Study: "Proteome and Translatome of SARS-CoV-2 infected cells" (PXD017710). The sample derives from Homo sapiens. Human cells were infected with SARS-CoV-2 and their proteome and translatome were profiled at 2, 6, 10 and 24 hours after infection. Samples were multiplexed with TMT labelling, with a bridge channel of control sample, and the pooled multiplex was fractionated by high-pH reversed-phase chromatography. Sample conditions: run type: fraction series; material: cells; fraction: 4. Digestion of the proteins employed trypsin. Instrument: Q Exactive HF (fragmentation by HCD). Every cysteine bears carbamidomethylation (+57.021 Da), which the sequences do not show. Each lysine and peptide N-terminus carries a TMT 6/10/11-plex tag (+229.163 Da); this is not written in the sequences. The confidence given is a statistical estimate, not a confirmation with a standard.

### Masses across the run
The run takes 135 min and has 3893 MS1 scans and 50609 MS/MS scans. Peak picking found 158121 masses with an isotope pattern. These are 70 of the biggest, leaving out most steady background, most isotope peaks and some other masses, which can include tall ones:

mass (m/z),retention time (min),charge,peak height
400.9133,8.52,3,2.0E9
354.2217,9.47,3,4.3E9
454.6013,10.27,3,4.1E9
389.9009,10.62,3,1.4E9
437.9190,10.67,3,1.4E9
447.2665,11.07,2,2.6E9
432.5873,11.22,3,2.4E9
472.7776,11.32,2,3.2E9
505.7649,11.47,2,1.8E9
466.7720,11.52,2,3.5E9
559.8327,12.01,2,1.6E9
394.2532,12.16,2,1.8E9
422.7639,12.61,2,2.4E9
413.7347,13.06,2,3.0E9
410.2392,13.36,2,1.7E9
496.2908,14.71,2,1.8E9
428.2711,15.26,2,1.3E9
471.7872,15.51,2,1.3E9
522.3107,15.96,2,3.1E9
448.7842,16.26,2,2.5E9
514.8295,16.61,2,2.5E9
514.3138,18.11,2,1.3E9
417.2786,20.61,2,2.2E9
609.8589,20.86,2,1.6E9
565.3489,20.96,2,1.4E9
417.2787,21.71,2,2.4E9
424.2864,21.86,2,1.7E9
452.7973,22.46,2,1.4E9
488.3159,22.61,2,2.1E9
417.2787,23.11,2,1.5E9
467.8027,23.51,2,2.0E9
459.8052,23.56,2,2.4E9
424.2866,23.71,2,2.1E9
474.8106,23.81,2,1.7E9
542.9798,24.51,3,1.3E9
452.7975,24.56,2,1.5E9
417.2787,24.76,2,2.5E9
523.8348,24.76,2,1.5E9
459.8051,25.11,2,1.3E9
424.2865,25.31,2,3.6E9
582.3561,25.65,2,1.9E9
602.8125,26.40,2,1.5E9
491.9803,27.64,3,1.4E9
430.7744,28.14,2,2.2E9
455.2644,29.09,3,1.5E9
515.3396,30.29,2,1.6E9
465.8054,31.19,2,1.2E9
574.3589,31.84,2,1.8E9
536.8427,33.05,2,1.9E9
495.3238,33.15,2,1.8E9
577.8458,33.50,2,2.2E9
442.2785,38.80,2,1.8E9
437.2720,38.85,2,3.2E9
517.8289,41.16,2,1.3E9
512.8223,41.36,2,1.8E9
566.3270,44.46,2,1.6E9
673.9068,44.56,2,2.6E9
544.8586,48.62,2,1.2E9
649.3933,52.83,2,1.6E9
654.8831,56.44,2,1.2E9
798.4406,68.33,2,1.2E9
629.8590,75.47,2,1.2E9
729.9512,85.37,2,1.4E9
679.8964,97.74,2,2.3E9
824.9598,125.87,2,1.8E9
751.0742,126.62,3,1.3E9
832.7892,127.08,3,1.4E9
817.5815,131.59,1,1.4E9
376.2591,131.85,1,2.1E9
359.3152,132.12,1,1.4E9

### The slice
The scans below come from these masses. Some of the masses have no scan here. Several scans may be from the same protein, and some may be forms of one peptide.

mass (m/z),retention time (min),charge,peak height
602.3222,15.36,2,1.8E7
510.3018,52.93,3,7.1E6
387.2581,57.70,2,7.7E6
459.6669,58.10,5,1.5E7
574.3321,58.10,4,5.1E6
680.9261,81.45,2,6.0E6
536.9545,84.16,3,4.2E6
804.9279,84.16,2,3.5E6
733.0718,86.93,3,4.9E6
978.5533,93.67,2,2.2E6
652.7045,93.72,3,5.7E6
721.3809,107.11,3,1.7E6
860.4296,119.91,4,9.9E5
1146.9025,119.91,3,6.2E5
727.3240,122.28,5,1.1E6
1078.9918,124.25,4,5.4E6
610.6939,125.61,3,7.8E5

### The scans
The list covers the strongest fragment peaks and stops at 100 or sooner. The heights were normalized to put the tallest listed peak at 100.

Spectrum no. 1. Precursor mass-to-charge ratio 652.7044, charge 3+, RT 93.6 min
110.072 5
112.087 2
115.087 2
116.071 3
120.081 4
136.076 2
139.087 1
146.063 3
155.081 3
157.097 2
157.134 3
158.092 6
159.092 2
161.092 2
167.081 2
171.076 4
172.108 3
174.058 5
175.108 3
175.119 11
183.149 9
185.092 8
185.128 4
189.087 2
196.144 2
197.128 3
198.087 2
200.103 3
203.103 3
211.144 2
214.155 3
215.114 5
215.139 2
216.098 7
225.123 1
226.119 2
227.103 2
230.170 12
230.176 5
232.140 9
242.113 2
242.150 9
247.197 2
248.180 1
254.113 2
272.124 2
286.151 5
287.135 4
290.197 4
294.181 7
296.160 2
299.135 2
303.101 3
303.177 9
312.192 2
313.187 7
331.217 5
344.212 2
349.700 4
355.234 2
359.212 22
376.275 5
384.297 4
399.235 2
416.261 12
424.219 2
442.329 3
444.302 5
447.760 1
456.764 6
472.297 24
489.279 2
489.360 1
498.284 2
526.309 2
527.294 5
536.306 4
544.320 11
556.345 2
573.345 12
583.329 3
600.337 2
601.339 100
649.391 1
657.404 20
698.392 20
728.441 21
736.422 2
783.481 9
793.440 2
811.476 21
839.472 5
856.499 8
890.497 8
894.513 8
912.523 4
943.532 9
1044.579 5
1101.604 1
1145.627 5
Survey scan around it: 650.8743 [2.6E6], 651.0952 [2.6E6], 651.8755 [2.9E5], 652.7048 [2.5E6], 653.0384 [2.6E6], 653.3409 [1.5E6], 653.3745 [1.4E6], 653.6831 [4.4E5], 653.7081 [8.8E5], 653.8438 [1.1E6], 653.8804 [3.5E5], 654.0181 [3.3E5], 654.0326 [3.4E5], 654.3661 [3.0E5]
Candidate: ELEPITTSQALQIAGR
Assignment confidence: 0.99
Source protein: ATP-dependent RNA helicase SUPV3L1, mitochondrial (SUPV3L1, Q8IYB8)
Identified fragments:
b3 601.339
b2 472.297
b1 359.212
y7 728.441
b5 811.476
b4 698.392
y6 657.404
tag ion 230.170
y4 416.261
a3 573.345
y1 175.119
y5 544.320
y3 303.177
y9 943.532
a5 783.481
LQ internal 242.150
y2 232.140
PI-CO internal 183.149
y8 856.499
TT-H2O internal 185.092
b6-H2O 894.513
QAL internal 313.187
SQ internal 216.098
PIT-H2O internal 294.181
y1-NH3 158.092
y10 1044.579
y11 1145.627
a2 444.302
y5-NH3 527.294
a1 331.217
y2-NH3 215.114
y3-NH3 286.151
y8-NH3 839.472
b6 912.523
SQA internal 287.135
TS-H2O internal 171.076
AL internal 185.128
TT internal 203.103
b3-H2O 583.329
AL-CO internal 157.134
LQ-CO internal 214.155
TT-CO internal 175.108
QA internal 200.103
QA-CO internal 172.108
IT-H2O internal 197.128
EP internal 227.103
PIT internal 312.192
imm(R-NH3) 112.087
IT internal 215.139
y4-NH3 399.235
PI internal 211.144
TS-CO internal 161.092
SQ-H2O internal 198.087
LQI internal 355.234
TS internal 189.087

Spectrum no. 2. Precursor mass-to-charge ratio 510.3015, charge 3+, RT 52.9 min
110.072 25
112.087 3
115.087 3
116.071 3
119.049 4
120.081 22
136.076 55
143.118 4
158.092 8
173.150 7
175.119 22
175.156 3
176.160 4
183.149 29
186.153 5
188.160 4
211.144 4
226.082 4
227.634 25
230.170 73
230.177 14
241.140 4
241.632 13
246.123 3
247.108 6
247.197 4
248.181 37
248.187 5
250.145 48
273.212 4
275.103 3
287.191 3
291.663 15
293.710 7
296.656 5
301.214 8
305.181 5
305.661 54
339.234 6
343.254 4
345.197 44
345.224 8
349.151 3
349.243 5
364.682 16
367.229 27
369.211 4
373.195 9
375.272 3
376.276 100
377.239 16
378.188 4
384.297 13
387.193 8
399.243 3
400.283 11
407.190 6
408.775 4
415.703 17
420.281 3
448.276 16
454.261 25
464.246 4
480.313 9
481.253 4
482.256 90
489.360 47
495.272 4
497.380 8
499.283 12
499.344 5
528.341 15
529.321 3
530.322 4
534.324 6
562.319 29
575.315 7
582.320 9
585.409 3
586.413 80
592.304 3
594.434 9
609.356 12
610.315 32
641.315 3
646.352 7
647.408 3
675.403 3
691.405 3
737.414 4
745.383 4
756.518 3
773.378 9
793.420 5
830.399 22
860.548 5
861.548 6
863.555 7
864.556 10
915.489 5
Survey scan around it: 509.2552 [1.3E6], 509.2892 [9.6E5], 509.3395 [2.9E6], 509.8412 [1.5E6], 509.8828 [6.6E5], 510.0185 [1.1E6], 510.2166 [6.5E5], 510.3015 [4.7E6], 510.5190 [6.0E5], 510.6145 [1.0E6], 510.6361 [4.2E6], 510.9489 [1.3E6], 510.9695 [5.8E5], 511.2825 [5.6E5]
Candidate: DHQYGLPIK
Assignment confidence: 0.99
Source protein: Nucleolar protein 10 (NOL10, Q9BSC4)
Identified fragments:
y1 376.276
b2 482.256
y3 586.413
tag ion 230.170
imm(Y) 136.076
b3++ 305.661
y2 489.360
b1 345.197
b3 610.315
LP-CO internal 183.149
a2 454.261
imm(H) 110.072
b5 830.399
b5++ 415.703
b2++ 241.632
b4 773.378
a3 582.320
b4++ 387.193
y3++ 293.710
b5-NH3++ 407.190
b3-H2O++ 296.656
a4 745.383
LP internal 211.144
b4-H2O++ 378.188
b2-H2O 464.246
b3-H2O 592.304
y5 756.518
QYG internal 349.151

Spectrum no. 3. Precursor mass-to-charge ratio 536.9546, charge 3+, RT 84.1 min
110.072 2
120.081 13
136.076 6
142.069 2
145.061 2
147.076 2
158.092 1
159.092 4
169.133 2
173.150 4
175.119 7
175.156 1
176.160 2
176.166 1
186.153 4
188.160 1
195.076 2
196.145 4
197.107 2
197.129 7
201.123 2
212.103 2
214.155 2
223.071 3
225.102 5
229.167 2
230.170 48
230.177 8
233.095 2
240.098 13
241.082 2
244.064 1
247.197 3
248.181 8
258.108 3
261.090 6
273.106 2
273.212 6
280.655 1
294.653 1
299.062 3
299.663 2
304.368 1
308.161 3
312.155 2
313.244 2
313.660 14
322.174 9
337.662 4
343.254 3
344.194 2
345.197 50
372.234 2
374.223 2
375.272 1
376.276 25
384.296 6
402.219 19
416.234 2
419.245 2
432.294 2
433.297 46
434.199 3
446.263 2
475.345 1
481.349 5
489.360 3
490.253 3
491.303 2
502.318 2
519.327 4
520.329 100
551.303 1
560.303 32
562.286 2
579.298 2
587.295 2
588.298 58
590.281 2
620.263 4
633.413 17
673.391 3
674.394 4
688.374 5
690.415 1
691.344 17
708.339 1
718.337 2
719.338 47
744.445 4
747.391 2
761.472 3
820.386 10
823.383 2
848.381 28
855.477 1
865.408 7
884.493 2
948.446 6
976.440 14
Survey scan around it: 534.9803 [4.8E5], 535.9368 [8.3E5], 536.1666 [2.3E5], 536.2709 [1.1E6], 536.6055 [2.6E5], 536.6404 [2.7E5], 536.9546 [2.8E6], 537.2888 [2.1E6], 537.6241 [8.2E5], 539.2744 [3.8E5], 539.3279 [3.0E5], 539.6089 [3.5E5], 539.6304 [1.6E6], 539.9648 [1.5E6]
Candidate: N[+0.9840]GWMEQISGK
Assignment confidence: 0.99
Source protein: Heterochromatin protein 1-binding protein 3 (HP1BP3, Q5SSJ5)
Identified fragments:
y3 520.329
b3 588.298
b1 345.197
tag ion 230.170
b4 719.338
y2 433.297
a3 560.303
b5 848.381
y1 376.276
b2 402.219
y4 633.413
a4 691.344
b6 976.440
EQ-H2O internal 240.098
a5 820.386
ME internal 261.090
a6 948.446
y5-NH3 744.445
imm(W) 159.092
EQ internal 258.108
y5 761.472
y3-H2O 502.318
a2 374.223
IS internal 201.123
SG internal 145.061
ME-CO internal 233.095
y5-H2O++ 372.234

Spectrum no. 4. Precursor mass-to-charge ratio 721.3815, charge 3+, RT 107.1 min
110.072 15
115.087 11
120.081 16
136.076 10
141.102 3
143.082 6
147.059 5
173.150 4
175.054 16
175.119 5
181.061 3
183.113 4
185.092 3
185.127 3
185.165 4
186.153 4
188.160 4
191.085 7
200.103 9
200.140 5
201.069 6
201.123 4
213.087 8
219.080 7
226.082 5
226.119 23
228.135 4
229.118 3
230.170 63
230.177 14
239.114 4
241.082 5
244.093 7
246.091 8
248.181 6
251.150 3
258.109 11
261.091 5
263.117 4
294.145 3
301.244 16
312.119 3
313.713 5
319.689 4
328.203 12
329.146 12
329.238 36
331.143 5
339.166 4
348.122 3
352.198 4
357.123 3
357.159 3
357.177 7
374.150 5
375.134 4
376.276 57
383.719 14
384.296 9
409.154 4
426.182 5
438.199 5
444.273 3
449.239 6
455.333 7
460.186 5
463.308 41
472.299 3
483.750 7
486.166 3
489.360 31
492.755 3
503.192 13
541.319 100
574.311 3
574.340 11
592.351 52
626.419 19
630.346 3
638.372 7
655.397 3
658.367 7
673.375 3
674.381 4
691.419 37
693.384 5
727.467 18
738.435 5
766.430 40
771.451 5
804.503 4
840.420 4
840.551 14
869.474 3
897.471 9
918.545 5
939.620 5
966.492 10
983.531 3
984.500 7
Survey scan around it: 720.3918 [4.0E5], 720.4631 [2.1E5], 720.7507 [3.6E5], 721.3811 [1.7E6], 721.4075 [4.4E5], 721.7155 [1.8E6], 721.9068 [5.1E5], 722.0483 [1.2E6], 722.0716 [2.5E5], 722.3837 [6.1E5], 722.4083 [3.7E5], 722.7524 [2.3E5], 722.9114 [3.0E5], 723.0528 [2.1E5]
Candidate: VPDPQMSMENLVESK
Assignment confidence: 0.99
Source protein: Phosphatidylinositol 3-kinase catalytic subunit type 3 (PIK3C3, Q8NEB9)
Identified fragments:
b3 541.319
tag ion 230.170
y1 376.276
y3 592.351
y2 463.308
b5 766.430
y4 691.419
b1 329.238
PQ internal 226.119
a1 301.244
y3-H2O 574.340
b7-H2O 966.492
b6 897.471
PD internal 213.087
MS internal 219.080
MS-CO internal 191.085
ENL internal 357.177
EN internal 244.093
b4 638.372
b7 984.500
MS-H2O internal 201.069
NL-CO internal 200.140
EN-H2O internal 226.082
a5 738.435
ME internal 261.091
y6 918.545
PDPQ internal 438.199
NL internal 228.135
y5 804.503
VE-CO internal 201.123
MEN internal 375.134
ENL-H2O internal 339.166
MEN-H2O internal 357.123
a6 869.474
PQM internal 357.159
VE internal 229.118
PD-CO internal 185.092
SME internal 348.122

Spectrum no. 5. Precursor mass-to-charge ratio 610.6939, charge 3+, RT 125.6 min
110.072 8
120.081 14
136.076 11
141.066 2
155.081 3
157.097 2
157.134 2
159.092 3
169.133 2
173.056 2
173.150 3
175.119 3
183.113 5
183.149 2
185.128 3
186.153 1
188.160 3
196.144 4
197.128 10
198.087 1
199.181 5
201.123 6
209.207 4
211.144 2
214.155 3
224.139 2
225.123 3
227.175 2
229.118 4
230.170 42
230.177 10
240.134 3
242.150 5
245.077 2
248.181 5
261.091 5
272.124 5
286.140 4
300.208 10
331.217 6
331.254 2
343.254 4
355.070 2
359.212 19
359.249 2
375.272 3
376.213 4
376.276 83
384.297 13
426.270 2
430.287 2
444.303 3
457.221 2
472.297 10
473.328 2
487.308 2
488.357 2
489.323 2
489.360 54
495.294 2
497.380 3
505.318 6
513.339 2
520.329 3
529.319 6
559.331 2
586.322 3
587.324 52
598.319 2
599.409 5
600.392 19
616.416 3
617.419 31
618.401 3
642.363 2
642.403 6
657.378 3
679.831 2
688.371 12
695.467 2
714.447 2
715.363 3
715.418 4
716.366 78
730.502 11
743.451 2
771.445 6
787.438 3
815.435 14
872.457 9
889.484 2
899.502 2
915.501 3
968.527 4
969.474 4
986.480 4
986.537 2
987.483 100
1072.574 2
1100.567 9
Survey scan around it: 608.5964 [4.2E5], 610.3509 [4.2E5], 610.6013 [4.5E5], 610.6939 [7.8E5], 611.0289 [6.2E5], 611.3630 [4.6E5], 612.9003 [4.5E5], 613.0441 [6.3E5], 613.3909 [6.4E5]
Candidate: EIDEVGDLLQLK
Assignment confidence: 0.99
Source protein: Serine palmitoyltransferase 2 (SPTLC2, O15270)
Identified fragments:
b7 987.483
y1 376.276
b4 716.366
y2 489.360
b3 587.324
tag ion 230.170
y3 617.419
y3-NH3 600.392
b1 359.212
b5 815.435
a4 688.371
y4 730.502
b2 472.297
b8 1100.567
b6 872.457
ID-CO internal 201.123
a1 331.217
VGD internal 272.124
y3-H2O 599.409
LL-CO internal 199.181
LQ internal 242.150
b7-H2O 969.474
ID internal 229.118
EVG internal 286.140
a5 787.438
LQ-CO internal 214.155
a2 444.303
DE internal 245.077
GD internal 173.056
VG internal 157.097
LL internal 227.175
a3 559.331
y1-NH3 359.249
a8 1072.574

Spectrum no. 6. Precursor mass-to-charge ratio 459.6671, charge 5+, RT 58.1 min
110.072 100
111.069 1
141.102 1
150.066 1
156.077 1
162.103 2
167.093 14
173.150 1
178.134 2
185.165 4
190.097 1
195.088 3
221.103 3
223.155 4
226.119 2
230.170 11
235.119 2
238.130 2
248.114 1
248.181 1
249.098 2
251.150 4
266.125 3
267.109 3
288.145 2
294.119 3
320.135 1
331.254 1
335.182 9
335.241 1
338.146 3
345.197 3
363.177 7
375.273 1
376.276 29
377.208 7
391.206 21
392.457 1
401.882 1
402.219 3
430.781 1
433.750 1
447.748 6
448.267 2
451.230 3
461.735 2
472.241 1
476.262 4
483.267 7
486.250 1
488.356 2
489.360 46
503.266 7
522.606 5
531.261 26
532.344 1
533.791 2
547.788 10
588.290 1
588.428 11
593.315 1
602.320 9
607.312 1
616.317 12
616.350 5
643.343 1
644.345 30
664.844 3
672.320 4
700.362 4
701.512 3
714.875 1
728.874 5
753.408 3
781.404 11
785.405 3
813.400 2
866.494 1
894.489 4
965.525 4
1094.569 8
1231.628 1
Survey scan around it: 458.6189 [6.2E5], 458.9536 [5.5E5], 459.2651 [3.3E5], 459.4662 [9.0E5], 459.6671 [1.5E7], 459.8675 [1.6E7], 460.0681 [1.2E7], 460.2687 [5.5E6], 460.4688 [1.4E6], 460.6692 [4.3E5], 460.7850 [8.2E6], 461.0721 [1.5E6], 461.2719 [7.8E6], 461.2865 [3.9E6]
Candidate: DGELHIAEHPAGHLVLK
Assignment confidence: 0.99
Source protein: Pumilio homolog 3 (PUM3, Q15397)
Identified fragments:
imm(H) 110.072
y2 489.360
b4 644.345
y1 376.276
b3 531.261
b5++ 391.206
GH-CO internal 167.093
b9++ 616.317
b5 781.404
tag ion 230.170
y3 588.428
b8++ 547.788
b8 1094.569
HPAG internal 363.177
b7++ 483.267
a3 503.266
b6++ 447.748
b12++ 728.874
a4 616.350
LH-CO internal 223.155
b7 965.525
LH internal 251.150
b6 894.489
b11++ 700.362
PAGHL internal 476.262
y4 701.512
b2 402.219
a5 753.408
b1 345.197
AEH internal 338.146
HIAE internal 451.230
GH internal 195.088
EH internal 267.109
b10++ 664.844
AGH internal 266.125
PAG internal 226.119
HP internal 235.119
EH-H2O internal 249.098
AEH-H2O internal 320.135
b12+++ 486.250
y8++ 532.344
b9-H2O++ 607.312
b9 1231.628
a6 866.494

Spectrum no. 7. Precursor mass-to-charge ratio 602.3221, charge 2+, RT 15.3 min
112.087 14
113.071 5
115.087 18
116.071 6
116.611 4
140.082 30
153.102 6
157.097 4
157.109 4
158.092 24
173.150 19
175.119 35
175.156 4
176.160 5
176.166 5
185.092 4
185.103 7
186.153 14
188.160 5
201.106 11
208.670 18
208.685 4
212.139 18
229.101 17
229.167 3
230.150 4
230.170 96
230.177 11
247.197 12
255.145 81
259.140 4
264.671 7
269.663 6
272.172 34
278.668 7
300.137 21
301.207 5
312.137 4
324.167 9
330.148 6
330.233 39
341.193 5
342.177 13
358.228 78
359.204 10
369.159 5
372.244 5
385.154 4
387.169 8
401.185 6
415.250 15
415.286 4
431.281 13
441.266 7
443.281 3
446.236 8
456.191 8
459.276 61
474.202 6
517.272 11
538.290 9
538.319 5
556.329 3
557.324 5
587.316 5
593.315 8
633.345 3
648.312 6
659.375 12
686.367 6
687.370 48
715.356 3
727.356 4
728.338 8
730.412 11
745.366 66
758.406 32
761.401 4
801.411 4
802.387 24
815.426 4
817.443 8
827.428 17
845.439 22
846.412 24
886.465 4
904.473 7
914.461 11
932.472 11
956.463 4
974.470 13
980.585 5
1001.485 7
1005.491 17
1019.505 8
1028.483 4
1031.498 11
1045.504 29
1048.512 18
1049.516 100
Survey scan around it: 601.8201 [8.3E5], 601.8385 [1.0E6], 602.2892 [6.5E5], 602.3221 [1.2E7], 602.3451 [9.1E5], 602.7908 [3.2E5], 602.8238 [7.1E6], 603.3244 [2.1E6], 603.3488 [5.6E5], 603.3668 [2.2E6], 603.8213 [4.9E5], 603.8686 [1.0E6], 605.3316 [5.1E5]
Candidate: QTPMASSPR
Assignment confidence: 0.99
Source protein: Heterochromatin protein 1-binding protein 3 (HP1BP3, Q5SSJ5)
Identified fragments:
tag ion 230.170
y2-NH3 255.145
b1 358.228
y7 745.366
b2 459.276
b4 687.370
a1 330.233
y1 175.119
y2 272.172
b5 758.406
y1-NH3 158.092
y8 846.412
b6 845.439
PMA internal 300.137
PM internal 229.101
b6-H2O 827.428
imm(R-NH3) 112.087
a2 431.281
y3-NH3 342.177
a4 659.375
b7 932.472
y5 517.272
a5 730.412
PM-CO internal 201.106
b7-H2O 914.461
y3 359.204
y4 446.236
a6 817.443
PMAS internal 387.169
y7-NH3 728.338
precursor-H2O++ 593.315
b2-H2O 441.266
a7 904.473
y6 648.312
PMASS internal 474.202
TPMA internal 401.185
TPM internal 330.148
b3-H2O 538.319
y3-H2O 341.193
TPM-H2O internal 312.137
y5++ 259.140
SP internal 185.092
SP-CO internal 157.097
y7-H2O 727.356
y1-H2O 157.109
b3 556.329

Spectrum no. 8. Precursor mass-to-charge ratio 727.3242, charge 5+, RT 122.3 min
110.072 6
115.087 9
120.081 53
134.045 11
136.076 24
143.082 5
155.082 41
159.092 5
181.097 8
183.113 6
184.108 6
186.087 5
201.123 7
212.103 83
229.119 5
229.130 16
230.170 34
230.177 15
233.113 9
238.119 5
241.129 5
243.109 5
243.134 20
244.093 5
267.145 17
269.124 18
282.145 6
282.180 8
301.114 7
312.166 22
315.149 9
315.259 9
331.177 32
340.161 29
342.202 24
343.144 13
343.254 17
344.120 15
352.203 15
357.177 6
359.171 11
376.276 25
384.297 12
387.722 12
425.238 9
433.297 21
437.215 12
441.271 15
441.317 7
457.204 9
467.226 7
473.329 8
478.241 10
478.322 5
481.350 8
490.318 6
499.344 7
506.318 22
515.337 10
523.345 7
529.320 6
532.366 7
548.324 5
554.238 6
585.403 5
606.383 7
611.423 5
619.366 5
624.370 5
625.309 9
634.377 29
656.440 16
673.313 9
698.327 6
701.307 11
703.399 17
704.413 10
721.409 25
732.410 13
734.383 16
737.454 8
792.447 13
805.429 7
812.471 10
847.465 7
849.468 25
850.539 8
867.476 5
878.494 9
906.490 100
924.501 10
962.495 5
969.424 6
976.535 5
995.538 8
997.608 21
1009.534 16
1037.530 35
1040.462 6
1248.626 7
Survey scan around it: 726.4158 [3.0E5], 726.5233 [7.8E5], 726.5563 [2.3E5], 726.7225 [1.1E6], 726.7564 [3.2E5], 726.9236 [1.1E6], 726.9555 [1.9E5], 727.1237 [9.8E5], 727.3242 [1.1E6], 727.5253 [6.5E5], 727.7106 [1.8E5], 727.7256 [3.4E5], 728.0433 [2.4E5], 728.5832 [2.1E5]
Candidate: no confident match

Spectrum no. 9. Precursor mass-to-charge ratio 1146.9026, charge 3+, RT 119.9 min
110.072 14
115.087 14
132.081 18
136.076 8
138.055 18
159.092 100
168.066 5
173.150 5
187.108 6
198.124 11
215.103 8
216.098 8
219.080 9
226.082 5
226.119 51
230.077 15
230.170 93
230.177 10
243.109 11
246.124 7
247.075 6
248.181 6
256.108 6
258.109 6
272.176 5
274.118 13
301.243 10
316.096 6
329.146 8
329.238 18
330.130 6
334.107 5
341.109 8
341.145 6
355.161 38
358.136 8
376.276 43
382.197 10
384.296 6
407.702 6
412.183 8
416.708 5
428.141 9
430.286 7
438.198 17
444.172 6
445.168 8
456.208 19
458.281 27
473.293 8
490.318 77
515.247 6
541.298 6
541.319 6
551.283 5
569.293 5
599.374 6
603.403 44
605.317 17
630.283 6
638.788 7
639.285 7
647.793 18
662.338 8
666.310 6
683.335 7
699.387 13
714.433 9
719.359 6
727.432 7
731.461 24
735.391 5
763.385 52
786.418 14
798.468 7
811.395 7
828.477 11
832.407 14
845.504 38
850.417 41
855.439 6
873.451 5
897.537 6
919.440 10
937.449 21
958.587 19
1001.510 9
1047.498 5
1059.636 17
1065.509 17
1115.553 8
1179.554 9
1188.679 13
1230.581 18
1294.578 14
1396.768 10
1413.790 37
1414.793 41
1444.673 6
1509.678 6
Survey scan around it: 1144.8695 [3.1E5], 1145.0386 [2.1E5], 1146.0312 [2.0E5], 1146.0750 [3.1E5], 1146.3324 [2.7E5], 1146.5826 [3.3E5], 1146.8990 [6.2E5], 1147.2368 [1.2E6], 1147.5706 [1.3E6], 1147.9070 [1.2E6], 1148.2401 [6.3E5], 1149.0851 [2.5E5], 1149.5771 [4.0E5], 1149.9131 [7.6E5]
Candidate: VEM[+15.9949]GTSSQNDVDMSWIPQETLNQINK
Assignment confidence: 0.99
Source protein: Translocon-associated protein subunit alpha (SSR1, P43307)
Identified fragments:
imm(W) 159.092
tag ion 230.170
y2 490.318
b5 763.385
PQ internal 226.119
y3 603.403
y1 376.276
b6 850.417
y10 13C 1414.793
PQE internal 355.161
y5 845.504
y10 1413.790
b2 458.281
y4 731.461
b7 937.449
y6 958.587
PQET internal 456.208
b1 329.238
b10-CH4SO 1230.581
y7 1059.636
b8 1065.509
b3 605.317
ND internal 230.077
b6-CH4SO 786.418
b6-H2O 832.407
b10 1294.578
y8 1188.679
b5-CH4SO 699.387
SW internal 274.118
QN internal 243.109
PQ-CO internal 198.124
y5-NH3 828.477
a1 301.243
y10-NH3 1396.768
b7-H2O 919.440
MS internal 219.080
b9 1179.554
b8-CH4SO 1001.510
y4-NH3 714.433
QND internal 358.136
NDV internal 329.146
SQ internal 216.098
DV internal 215.103
y2-NH3 473.293
SQND internal 445.168
b9-CH4SO 1115.553
b4 662.338
SW-CO internal 246.124
a2 430.286
PQETLN internal 683.335
SW-H2O internal 256.108
NDVD internal 444.172
b3-CH4SO 541.319
b12-CH4SO 1444.673
QE internal 258.109
DV-CO internal 187.108
EM[+15.9949]G-H2O internal 316.096
DVD internal 330.130
DM internal 247.075
a5 735.391
PQETL internal 569.293
EM[+15.9949]G internal 334.107
b7-CH4SO 873.451
b8-H2O 1047.498

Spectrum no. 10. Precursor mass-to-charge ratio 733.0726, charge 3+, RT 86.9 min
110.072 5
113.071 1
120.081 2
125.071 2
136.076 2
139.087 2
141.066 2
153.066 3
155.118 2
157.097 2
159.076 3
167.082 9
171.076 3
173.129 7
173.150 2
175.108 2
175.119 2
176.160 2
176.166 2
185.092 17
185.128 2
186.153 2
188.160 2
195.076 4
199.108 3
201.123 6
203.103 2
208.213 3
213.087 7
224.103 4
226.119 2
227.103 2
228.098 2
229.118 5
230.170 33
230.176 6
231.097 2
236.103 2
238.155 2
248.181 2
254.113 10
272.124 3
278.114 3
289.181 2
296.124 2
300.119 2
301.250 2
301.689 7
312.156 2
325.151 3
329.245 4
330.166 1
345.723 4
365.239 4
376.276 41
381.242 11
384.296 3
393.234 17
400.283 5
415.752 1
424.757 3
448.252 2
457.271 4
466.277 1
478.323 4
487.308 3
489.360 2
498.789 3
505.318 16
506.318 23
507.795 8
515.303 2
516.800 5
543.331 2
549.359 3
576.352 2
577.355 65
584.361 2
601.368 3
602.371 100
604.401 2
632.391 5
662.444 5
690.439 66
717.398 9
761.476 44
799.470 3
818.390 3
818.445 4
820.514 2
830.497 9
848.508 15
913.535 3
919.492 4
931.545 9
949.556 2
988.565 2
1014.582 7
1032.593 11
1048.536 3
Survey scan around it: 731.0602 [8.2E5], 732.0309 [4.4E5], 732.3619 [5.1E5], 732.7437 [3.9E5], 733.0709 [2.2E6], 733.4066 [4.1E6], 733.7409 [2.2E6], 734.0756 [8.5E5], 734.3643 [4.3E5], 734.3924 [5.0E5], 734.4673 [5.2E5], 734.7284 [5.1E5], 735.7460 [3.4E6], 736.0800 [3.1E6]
Candidate: YIAIASTTVETTDPEK
Assignment confidence: 0.99
Source protein: Rab GDP dissociation inhibitor alpha (GDI1, P31150)
Identified fragments:
y3 602.371
b4 690.439
b3 577.355
b5 761.476
y1 376.276
tag ion 230.170
b2 506.318
DP-CO internal 185.092
b1 393.234
y2 505.318
b6 848.508
b8-H2O 1032.593
y4 717.398
b6-H2O 830.497
b7-H2O 931.545
TV-CO internal 173.129
y3++ 301.689
DP internal 213.087
TV internal 201.123
VE internal 229.118
a4 662.444
y5 818.445
a1 365.239
a2 478.323
y6 919.492
AS internal 159.076
PE-CO internal 199.108
a3 549.359
y2-H2O 487.308
y7 1048.536
y3-H2O 584.361
PE internal 227.103
TVE-H2O internal 312.156
IA internal 185.128
ET internal 231.097
b7 949.556
imm(Y) 136.076
TT internal 203.103
a6 820.514
AS-H2O internal 141.066
TT-CO internal 175.108
TVE internal 330.166

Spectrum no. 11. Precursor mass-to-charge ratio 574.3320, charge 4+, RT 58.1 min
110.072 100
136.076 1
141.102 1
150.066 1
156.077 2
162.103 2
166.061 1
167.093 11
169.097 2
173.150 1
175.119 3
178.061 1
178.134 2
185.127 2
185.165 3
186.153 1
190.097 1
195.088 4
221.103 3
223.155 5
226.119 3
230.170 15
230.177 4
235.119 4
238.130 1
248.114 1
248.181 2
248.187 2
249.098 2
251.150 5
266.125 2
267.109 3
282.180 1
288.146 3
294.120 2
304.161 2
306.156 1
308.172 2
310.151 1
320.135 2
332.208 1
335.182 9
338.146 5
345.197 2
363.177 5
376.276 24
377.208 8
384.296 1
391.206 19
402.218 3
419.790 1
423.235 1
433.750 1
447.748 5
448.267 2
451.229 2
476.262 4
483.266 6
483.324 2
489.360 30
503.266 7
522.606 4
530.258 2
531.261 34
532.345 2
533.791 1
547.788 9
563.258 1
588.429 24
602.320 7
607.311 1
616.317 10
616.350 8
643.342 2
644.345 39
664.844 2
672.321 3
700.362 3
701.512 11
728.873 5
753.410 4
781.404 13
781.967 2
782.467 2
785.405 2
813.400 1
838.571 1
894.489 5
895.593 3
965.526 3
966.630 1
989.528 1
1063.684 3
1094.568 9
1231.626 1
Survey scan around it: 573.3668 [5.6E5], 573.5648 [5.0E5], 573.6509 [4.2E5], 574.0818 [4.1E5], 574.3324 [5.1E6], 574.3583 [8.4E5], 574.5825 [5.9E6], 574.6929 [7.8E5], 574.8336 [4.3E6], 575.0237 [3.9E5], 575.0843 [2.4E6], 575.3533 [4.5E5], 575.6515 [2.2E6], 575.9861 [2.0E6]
The same neutral mass as scan 6, at another charge and at about the same time. The peaks in common include that scan's b10++, b11++, b12++, y1, y2, y3, y4 and y8++.
Candidate: DGELHIAEHPAGHLVLK
Assignment confidence: 0.99
Source protein: Pumilio homolog 3 (PUM3, Q15397)
Identified fragments:
imm(H) 110.072
b4 644.345
b3 531.261
y2 489.360
y1 376.276
y3 588.429
b5++ 391.206
tag ion 230.170
b5 781.404
GH-CO internal 167.093
y4 701.512
b9++ 616.317
b8 1094.568
b8++ 547.788
a4 616.350
a3 503.266
b7++ 483.266
b6++ 447.748
LH internal 251.150
b6 894.489
LH-CO internal 223.155
HPAG internal 363.177
b12++ 728.873
AEH internal 338.146
a5 753.410
GH internal 195.088
HP internal 235.119
PAGHL internal 476.262
EH internal 267.109
b7 965.526
b2 402.218
y8 1063.684
y6 895.593
PAG internal 226.119
b11++ 700.362
b1 345.197
EH-H2O internal 249.098
AEH-H2O internal 320.135
IA internal 185.127
GHL internal 308.172
PA internal 169.097
y8++ 532.345
b10++ 664.844
AGH internal 266.125
HIAE internal 451.229
PA-CO internal 141.102
y7 966.630
b9 1231.626
HPA internal 306.156
y5 838.571
y5++ 419.790
b9-H2O++ 607.311

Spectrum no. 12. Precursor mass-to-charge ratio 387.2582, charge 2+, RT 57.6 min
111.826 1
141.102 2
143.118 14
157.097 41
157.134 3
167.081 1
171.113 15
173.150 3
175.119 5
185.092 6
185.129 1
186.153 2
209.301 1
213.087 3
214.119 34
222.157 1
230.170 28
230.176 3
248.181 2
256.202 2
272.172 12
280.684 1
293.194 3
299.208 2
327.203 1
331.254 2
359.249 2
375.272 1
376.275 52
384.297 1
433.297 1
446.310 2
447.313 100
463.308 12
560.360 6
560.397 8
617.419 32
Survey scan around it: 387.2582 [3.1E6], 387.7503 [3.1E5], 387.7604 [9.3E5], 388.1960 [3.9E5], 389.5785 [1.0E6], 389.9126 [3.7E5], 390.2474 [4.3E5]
Candidate: no confident match

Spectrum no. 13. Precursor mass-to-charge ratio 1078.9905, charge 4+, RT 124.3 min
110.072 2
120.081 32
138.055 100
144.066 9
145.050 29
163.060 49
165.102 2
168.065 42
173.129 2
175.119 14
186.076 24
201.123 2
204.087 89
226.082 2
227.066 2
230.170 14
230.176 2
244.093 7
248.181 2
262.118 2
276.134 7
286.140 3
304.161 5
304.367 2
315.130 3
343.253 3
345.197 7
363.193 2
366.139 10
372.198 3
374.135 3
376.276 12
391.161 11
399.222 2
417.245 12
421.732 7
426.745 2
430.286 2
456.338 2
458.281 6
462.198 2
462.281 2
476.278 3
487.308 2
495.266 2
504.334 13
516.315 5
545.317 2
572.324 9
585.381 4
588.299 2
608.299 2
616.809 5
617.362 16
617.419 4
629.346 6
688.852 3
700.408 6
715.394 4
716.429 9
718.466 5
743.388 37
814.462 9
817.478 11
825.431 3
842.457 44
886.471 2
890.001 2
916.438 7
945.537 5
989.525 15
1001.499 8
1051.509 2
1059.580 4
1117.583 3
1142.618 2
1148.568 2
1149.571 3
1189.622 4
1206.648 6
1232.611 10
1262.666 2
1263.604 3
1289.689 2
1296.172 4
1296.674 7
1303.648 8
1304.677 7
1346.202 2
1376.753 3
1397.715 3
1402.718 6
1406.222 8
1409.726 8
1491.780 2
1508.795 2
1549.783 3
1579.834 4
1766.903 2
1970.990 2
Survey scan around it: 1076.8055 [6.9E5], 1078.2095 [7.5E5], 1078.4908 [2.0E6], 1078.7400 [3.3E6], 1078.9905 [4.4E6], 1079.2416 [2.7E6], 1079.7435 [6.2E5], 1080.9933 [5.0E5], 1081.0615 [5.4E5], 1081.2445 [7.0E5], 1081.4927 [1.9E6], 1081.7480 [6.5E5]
Candidate: DLNGNVFQDAVFN[+1702.5813]QTVTVIER with an M+2 precursor
Assignment confidence: 0.90
Source protein: Translocon-associated protein subunit alpha (SSR1, P43307)
Identified fragments:
ox HexNAc fragment 138.055
ox HexNAc 204.087
b6 842.457
ox HexNAc-2H2O 168.065
b5 743.388
imm(F) 120.081
ox HexNAc-H2O 186.076
y5 617.362
b7 989.525
tag ion 230.170
y1 175.119
y3 417.245
FQD internal 391.161
y7 817.478
ox HexHexNAc 366.139
b9 1232.611
a6 814.462
ox HexNAc fragment 144.066
b3 572.324
y6 716.429
b10 1303.648
Y1++ 1406.222
Y0++ 1304.677
FQ internal 276.134
QD internal 244.093
b1 345.197
b2 458.281
y10 1206.648
b4 629.346
b11 1402.718
y8 945.537
y2 304.161
y4 516.315
a5 715.394
y10-NH3 1189.622
y9 1059.580
b8 1117.583
b6-NH3 825.431
QDA internal 315.130
b12 1549.783
y12 1376.753
DAV internal 286.140
y13 1491.780
FN internal 262.118
TV internal 201.123
FQDA internal 462.198
a2 430.286
TV-CO internal 173.129
y15 1766.903

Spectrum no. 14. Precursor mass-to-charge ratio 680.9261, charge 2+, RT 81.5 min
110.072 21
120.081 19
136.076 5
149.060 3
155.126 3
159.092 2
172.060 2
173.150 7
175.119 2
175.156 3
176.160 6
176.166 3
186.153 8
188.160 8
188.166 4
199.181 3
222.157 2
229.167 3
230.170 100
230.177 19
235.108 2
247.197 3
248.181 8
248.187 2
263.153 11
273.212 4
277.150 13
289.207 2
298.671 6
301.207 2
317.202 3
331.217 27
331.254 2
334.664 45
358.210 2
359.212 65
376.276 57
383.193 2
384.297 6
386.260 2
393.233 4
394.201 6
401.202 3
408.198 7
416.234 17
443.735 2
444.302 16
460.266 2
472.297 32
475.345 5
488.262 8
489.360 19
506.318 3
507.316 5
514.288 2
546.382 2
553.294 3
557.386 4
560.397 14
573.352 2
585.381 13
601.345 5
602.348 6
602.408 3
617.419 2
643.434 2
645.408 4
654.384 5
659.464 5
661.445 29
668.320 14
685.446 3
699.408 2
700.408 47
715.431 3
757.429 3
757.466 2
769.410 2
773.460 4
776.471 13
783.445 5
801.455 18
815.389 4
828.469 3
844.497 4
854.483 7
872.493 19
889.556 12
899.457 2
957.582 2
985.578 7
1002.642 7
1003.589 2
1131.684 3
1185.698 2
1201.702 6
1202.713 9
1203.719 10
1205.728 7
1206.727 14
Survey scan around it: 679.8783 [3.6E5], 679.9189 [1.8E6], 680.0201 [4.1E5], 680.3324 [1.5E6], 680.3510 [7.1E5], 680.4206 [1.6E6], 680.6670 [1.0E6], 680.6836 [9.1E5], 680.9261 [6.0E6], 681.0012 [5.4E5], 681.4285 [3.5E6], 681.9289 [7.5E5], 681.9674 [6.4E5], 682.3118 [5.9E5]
Candidate: EILDTALK
Assignment confidence: 0.99
Source protein: Serine palmitoyltransferase 2 (SPTLC2, O15270)
Identified fragments:
tag ion 230.170
b1 359.212
y1 376.276
b4 700.408
b2 472.297
y4 661.445
a1 331.217
b6 872.493
y2 489.360
b5 801.455
a2 444.302
y3 560.397
y5 776.471
b3 585.381
y6 889.556
y7 1002.642
b6-H2O 854.483
b7 985.578
b5-H2O 783.445
a3 557.386
a6 844.497
a5 773.460
LDTA internal 401.202
a7 957.582
y4-H2O 643.434

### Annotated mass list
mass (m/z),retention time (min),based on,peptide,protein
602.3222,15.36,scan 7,QTPMASSPR,HP1BP3
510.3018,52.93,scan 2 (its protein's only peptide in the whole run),DHQYGLPIK,NOL10 (rests on one peptide)
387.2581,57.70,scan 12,unknown,-
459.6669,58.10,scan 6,DGELHIAEHPAGHLVLK,PUM3
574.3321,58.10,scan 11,DGELHIAEHPAGHLVLK,PUM3
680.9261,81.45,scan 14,EILDTALK,SPTLC2
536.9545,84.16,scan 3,N[+0.9840]GWMEQISGK,HP1BP3
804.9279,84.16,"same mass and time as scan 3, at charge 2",N[+0.9840]GWMEQISGK,HP1BP3
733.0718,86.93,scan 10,YIAIASTTVETTDPEK,GDI1
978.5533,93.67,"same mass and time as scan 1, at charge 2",ELEPITTSQALQIAGR,SUPV3L1
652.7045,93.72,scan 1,ELEPITTSQALQIAGR,SUPV3L1
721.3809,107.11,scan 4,VPDPQMSMENLVESK,PIK3C3
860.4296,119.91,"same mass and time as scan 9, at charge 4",VEM[+15.9949]GTSSQNDVDMSWIPQETLNQINK,SSR1
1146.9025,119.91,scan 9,VEM[+15.9949]GTSSQNDVDMSWIPQETLNQINK,SSR1
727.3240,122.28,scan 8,unknown,-
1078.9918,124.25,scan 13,DLNGNVFQDAVFN[+1702.5813]QTVTVIER with an M+2 precursor,SSR1
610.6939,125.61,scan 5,EIDEVGDLLQLK,SPTLC2

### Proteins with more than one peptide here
- Scans 3 and 7: 2 peptides of Heterochromatin protein 1-binding protein 3 (HP1BP3, Q5SSJ5). These scans cover residues 150-158 and 394-403 of its 553 residues.
- Scans 5 and 14: 2 peptides of Serine palmitoyltransferase 2 (SPTLC2, O15270). These scans cover residues 519-538 of its 562 residues.
- Scans 9 and 13: 2 peptides of Translocon-associated protein subunit alpha (SSR1, P43307). These scans cover residues 179-199 and 241-266 of its 286 residues.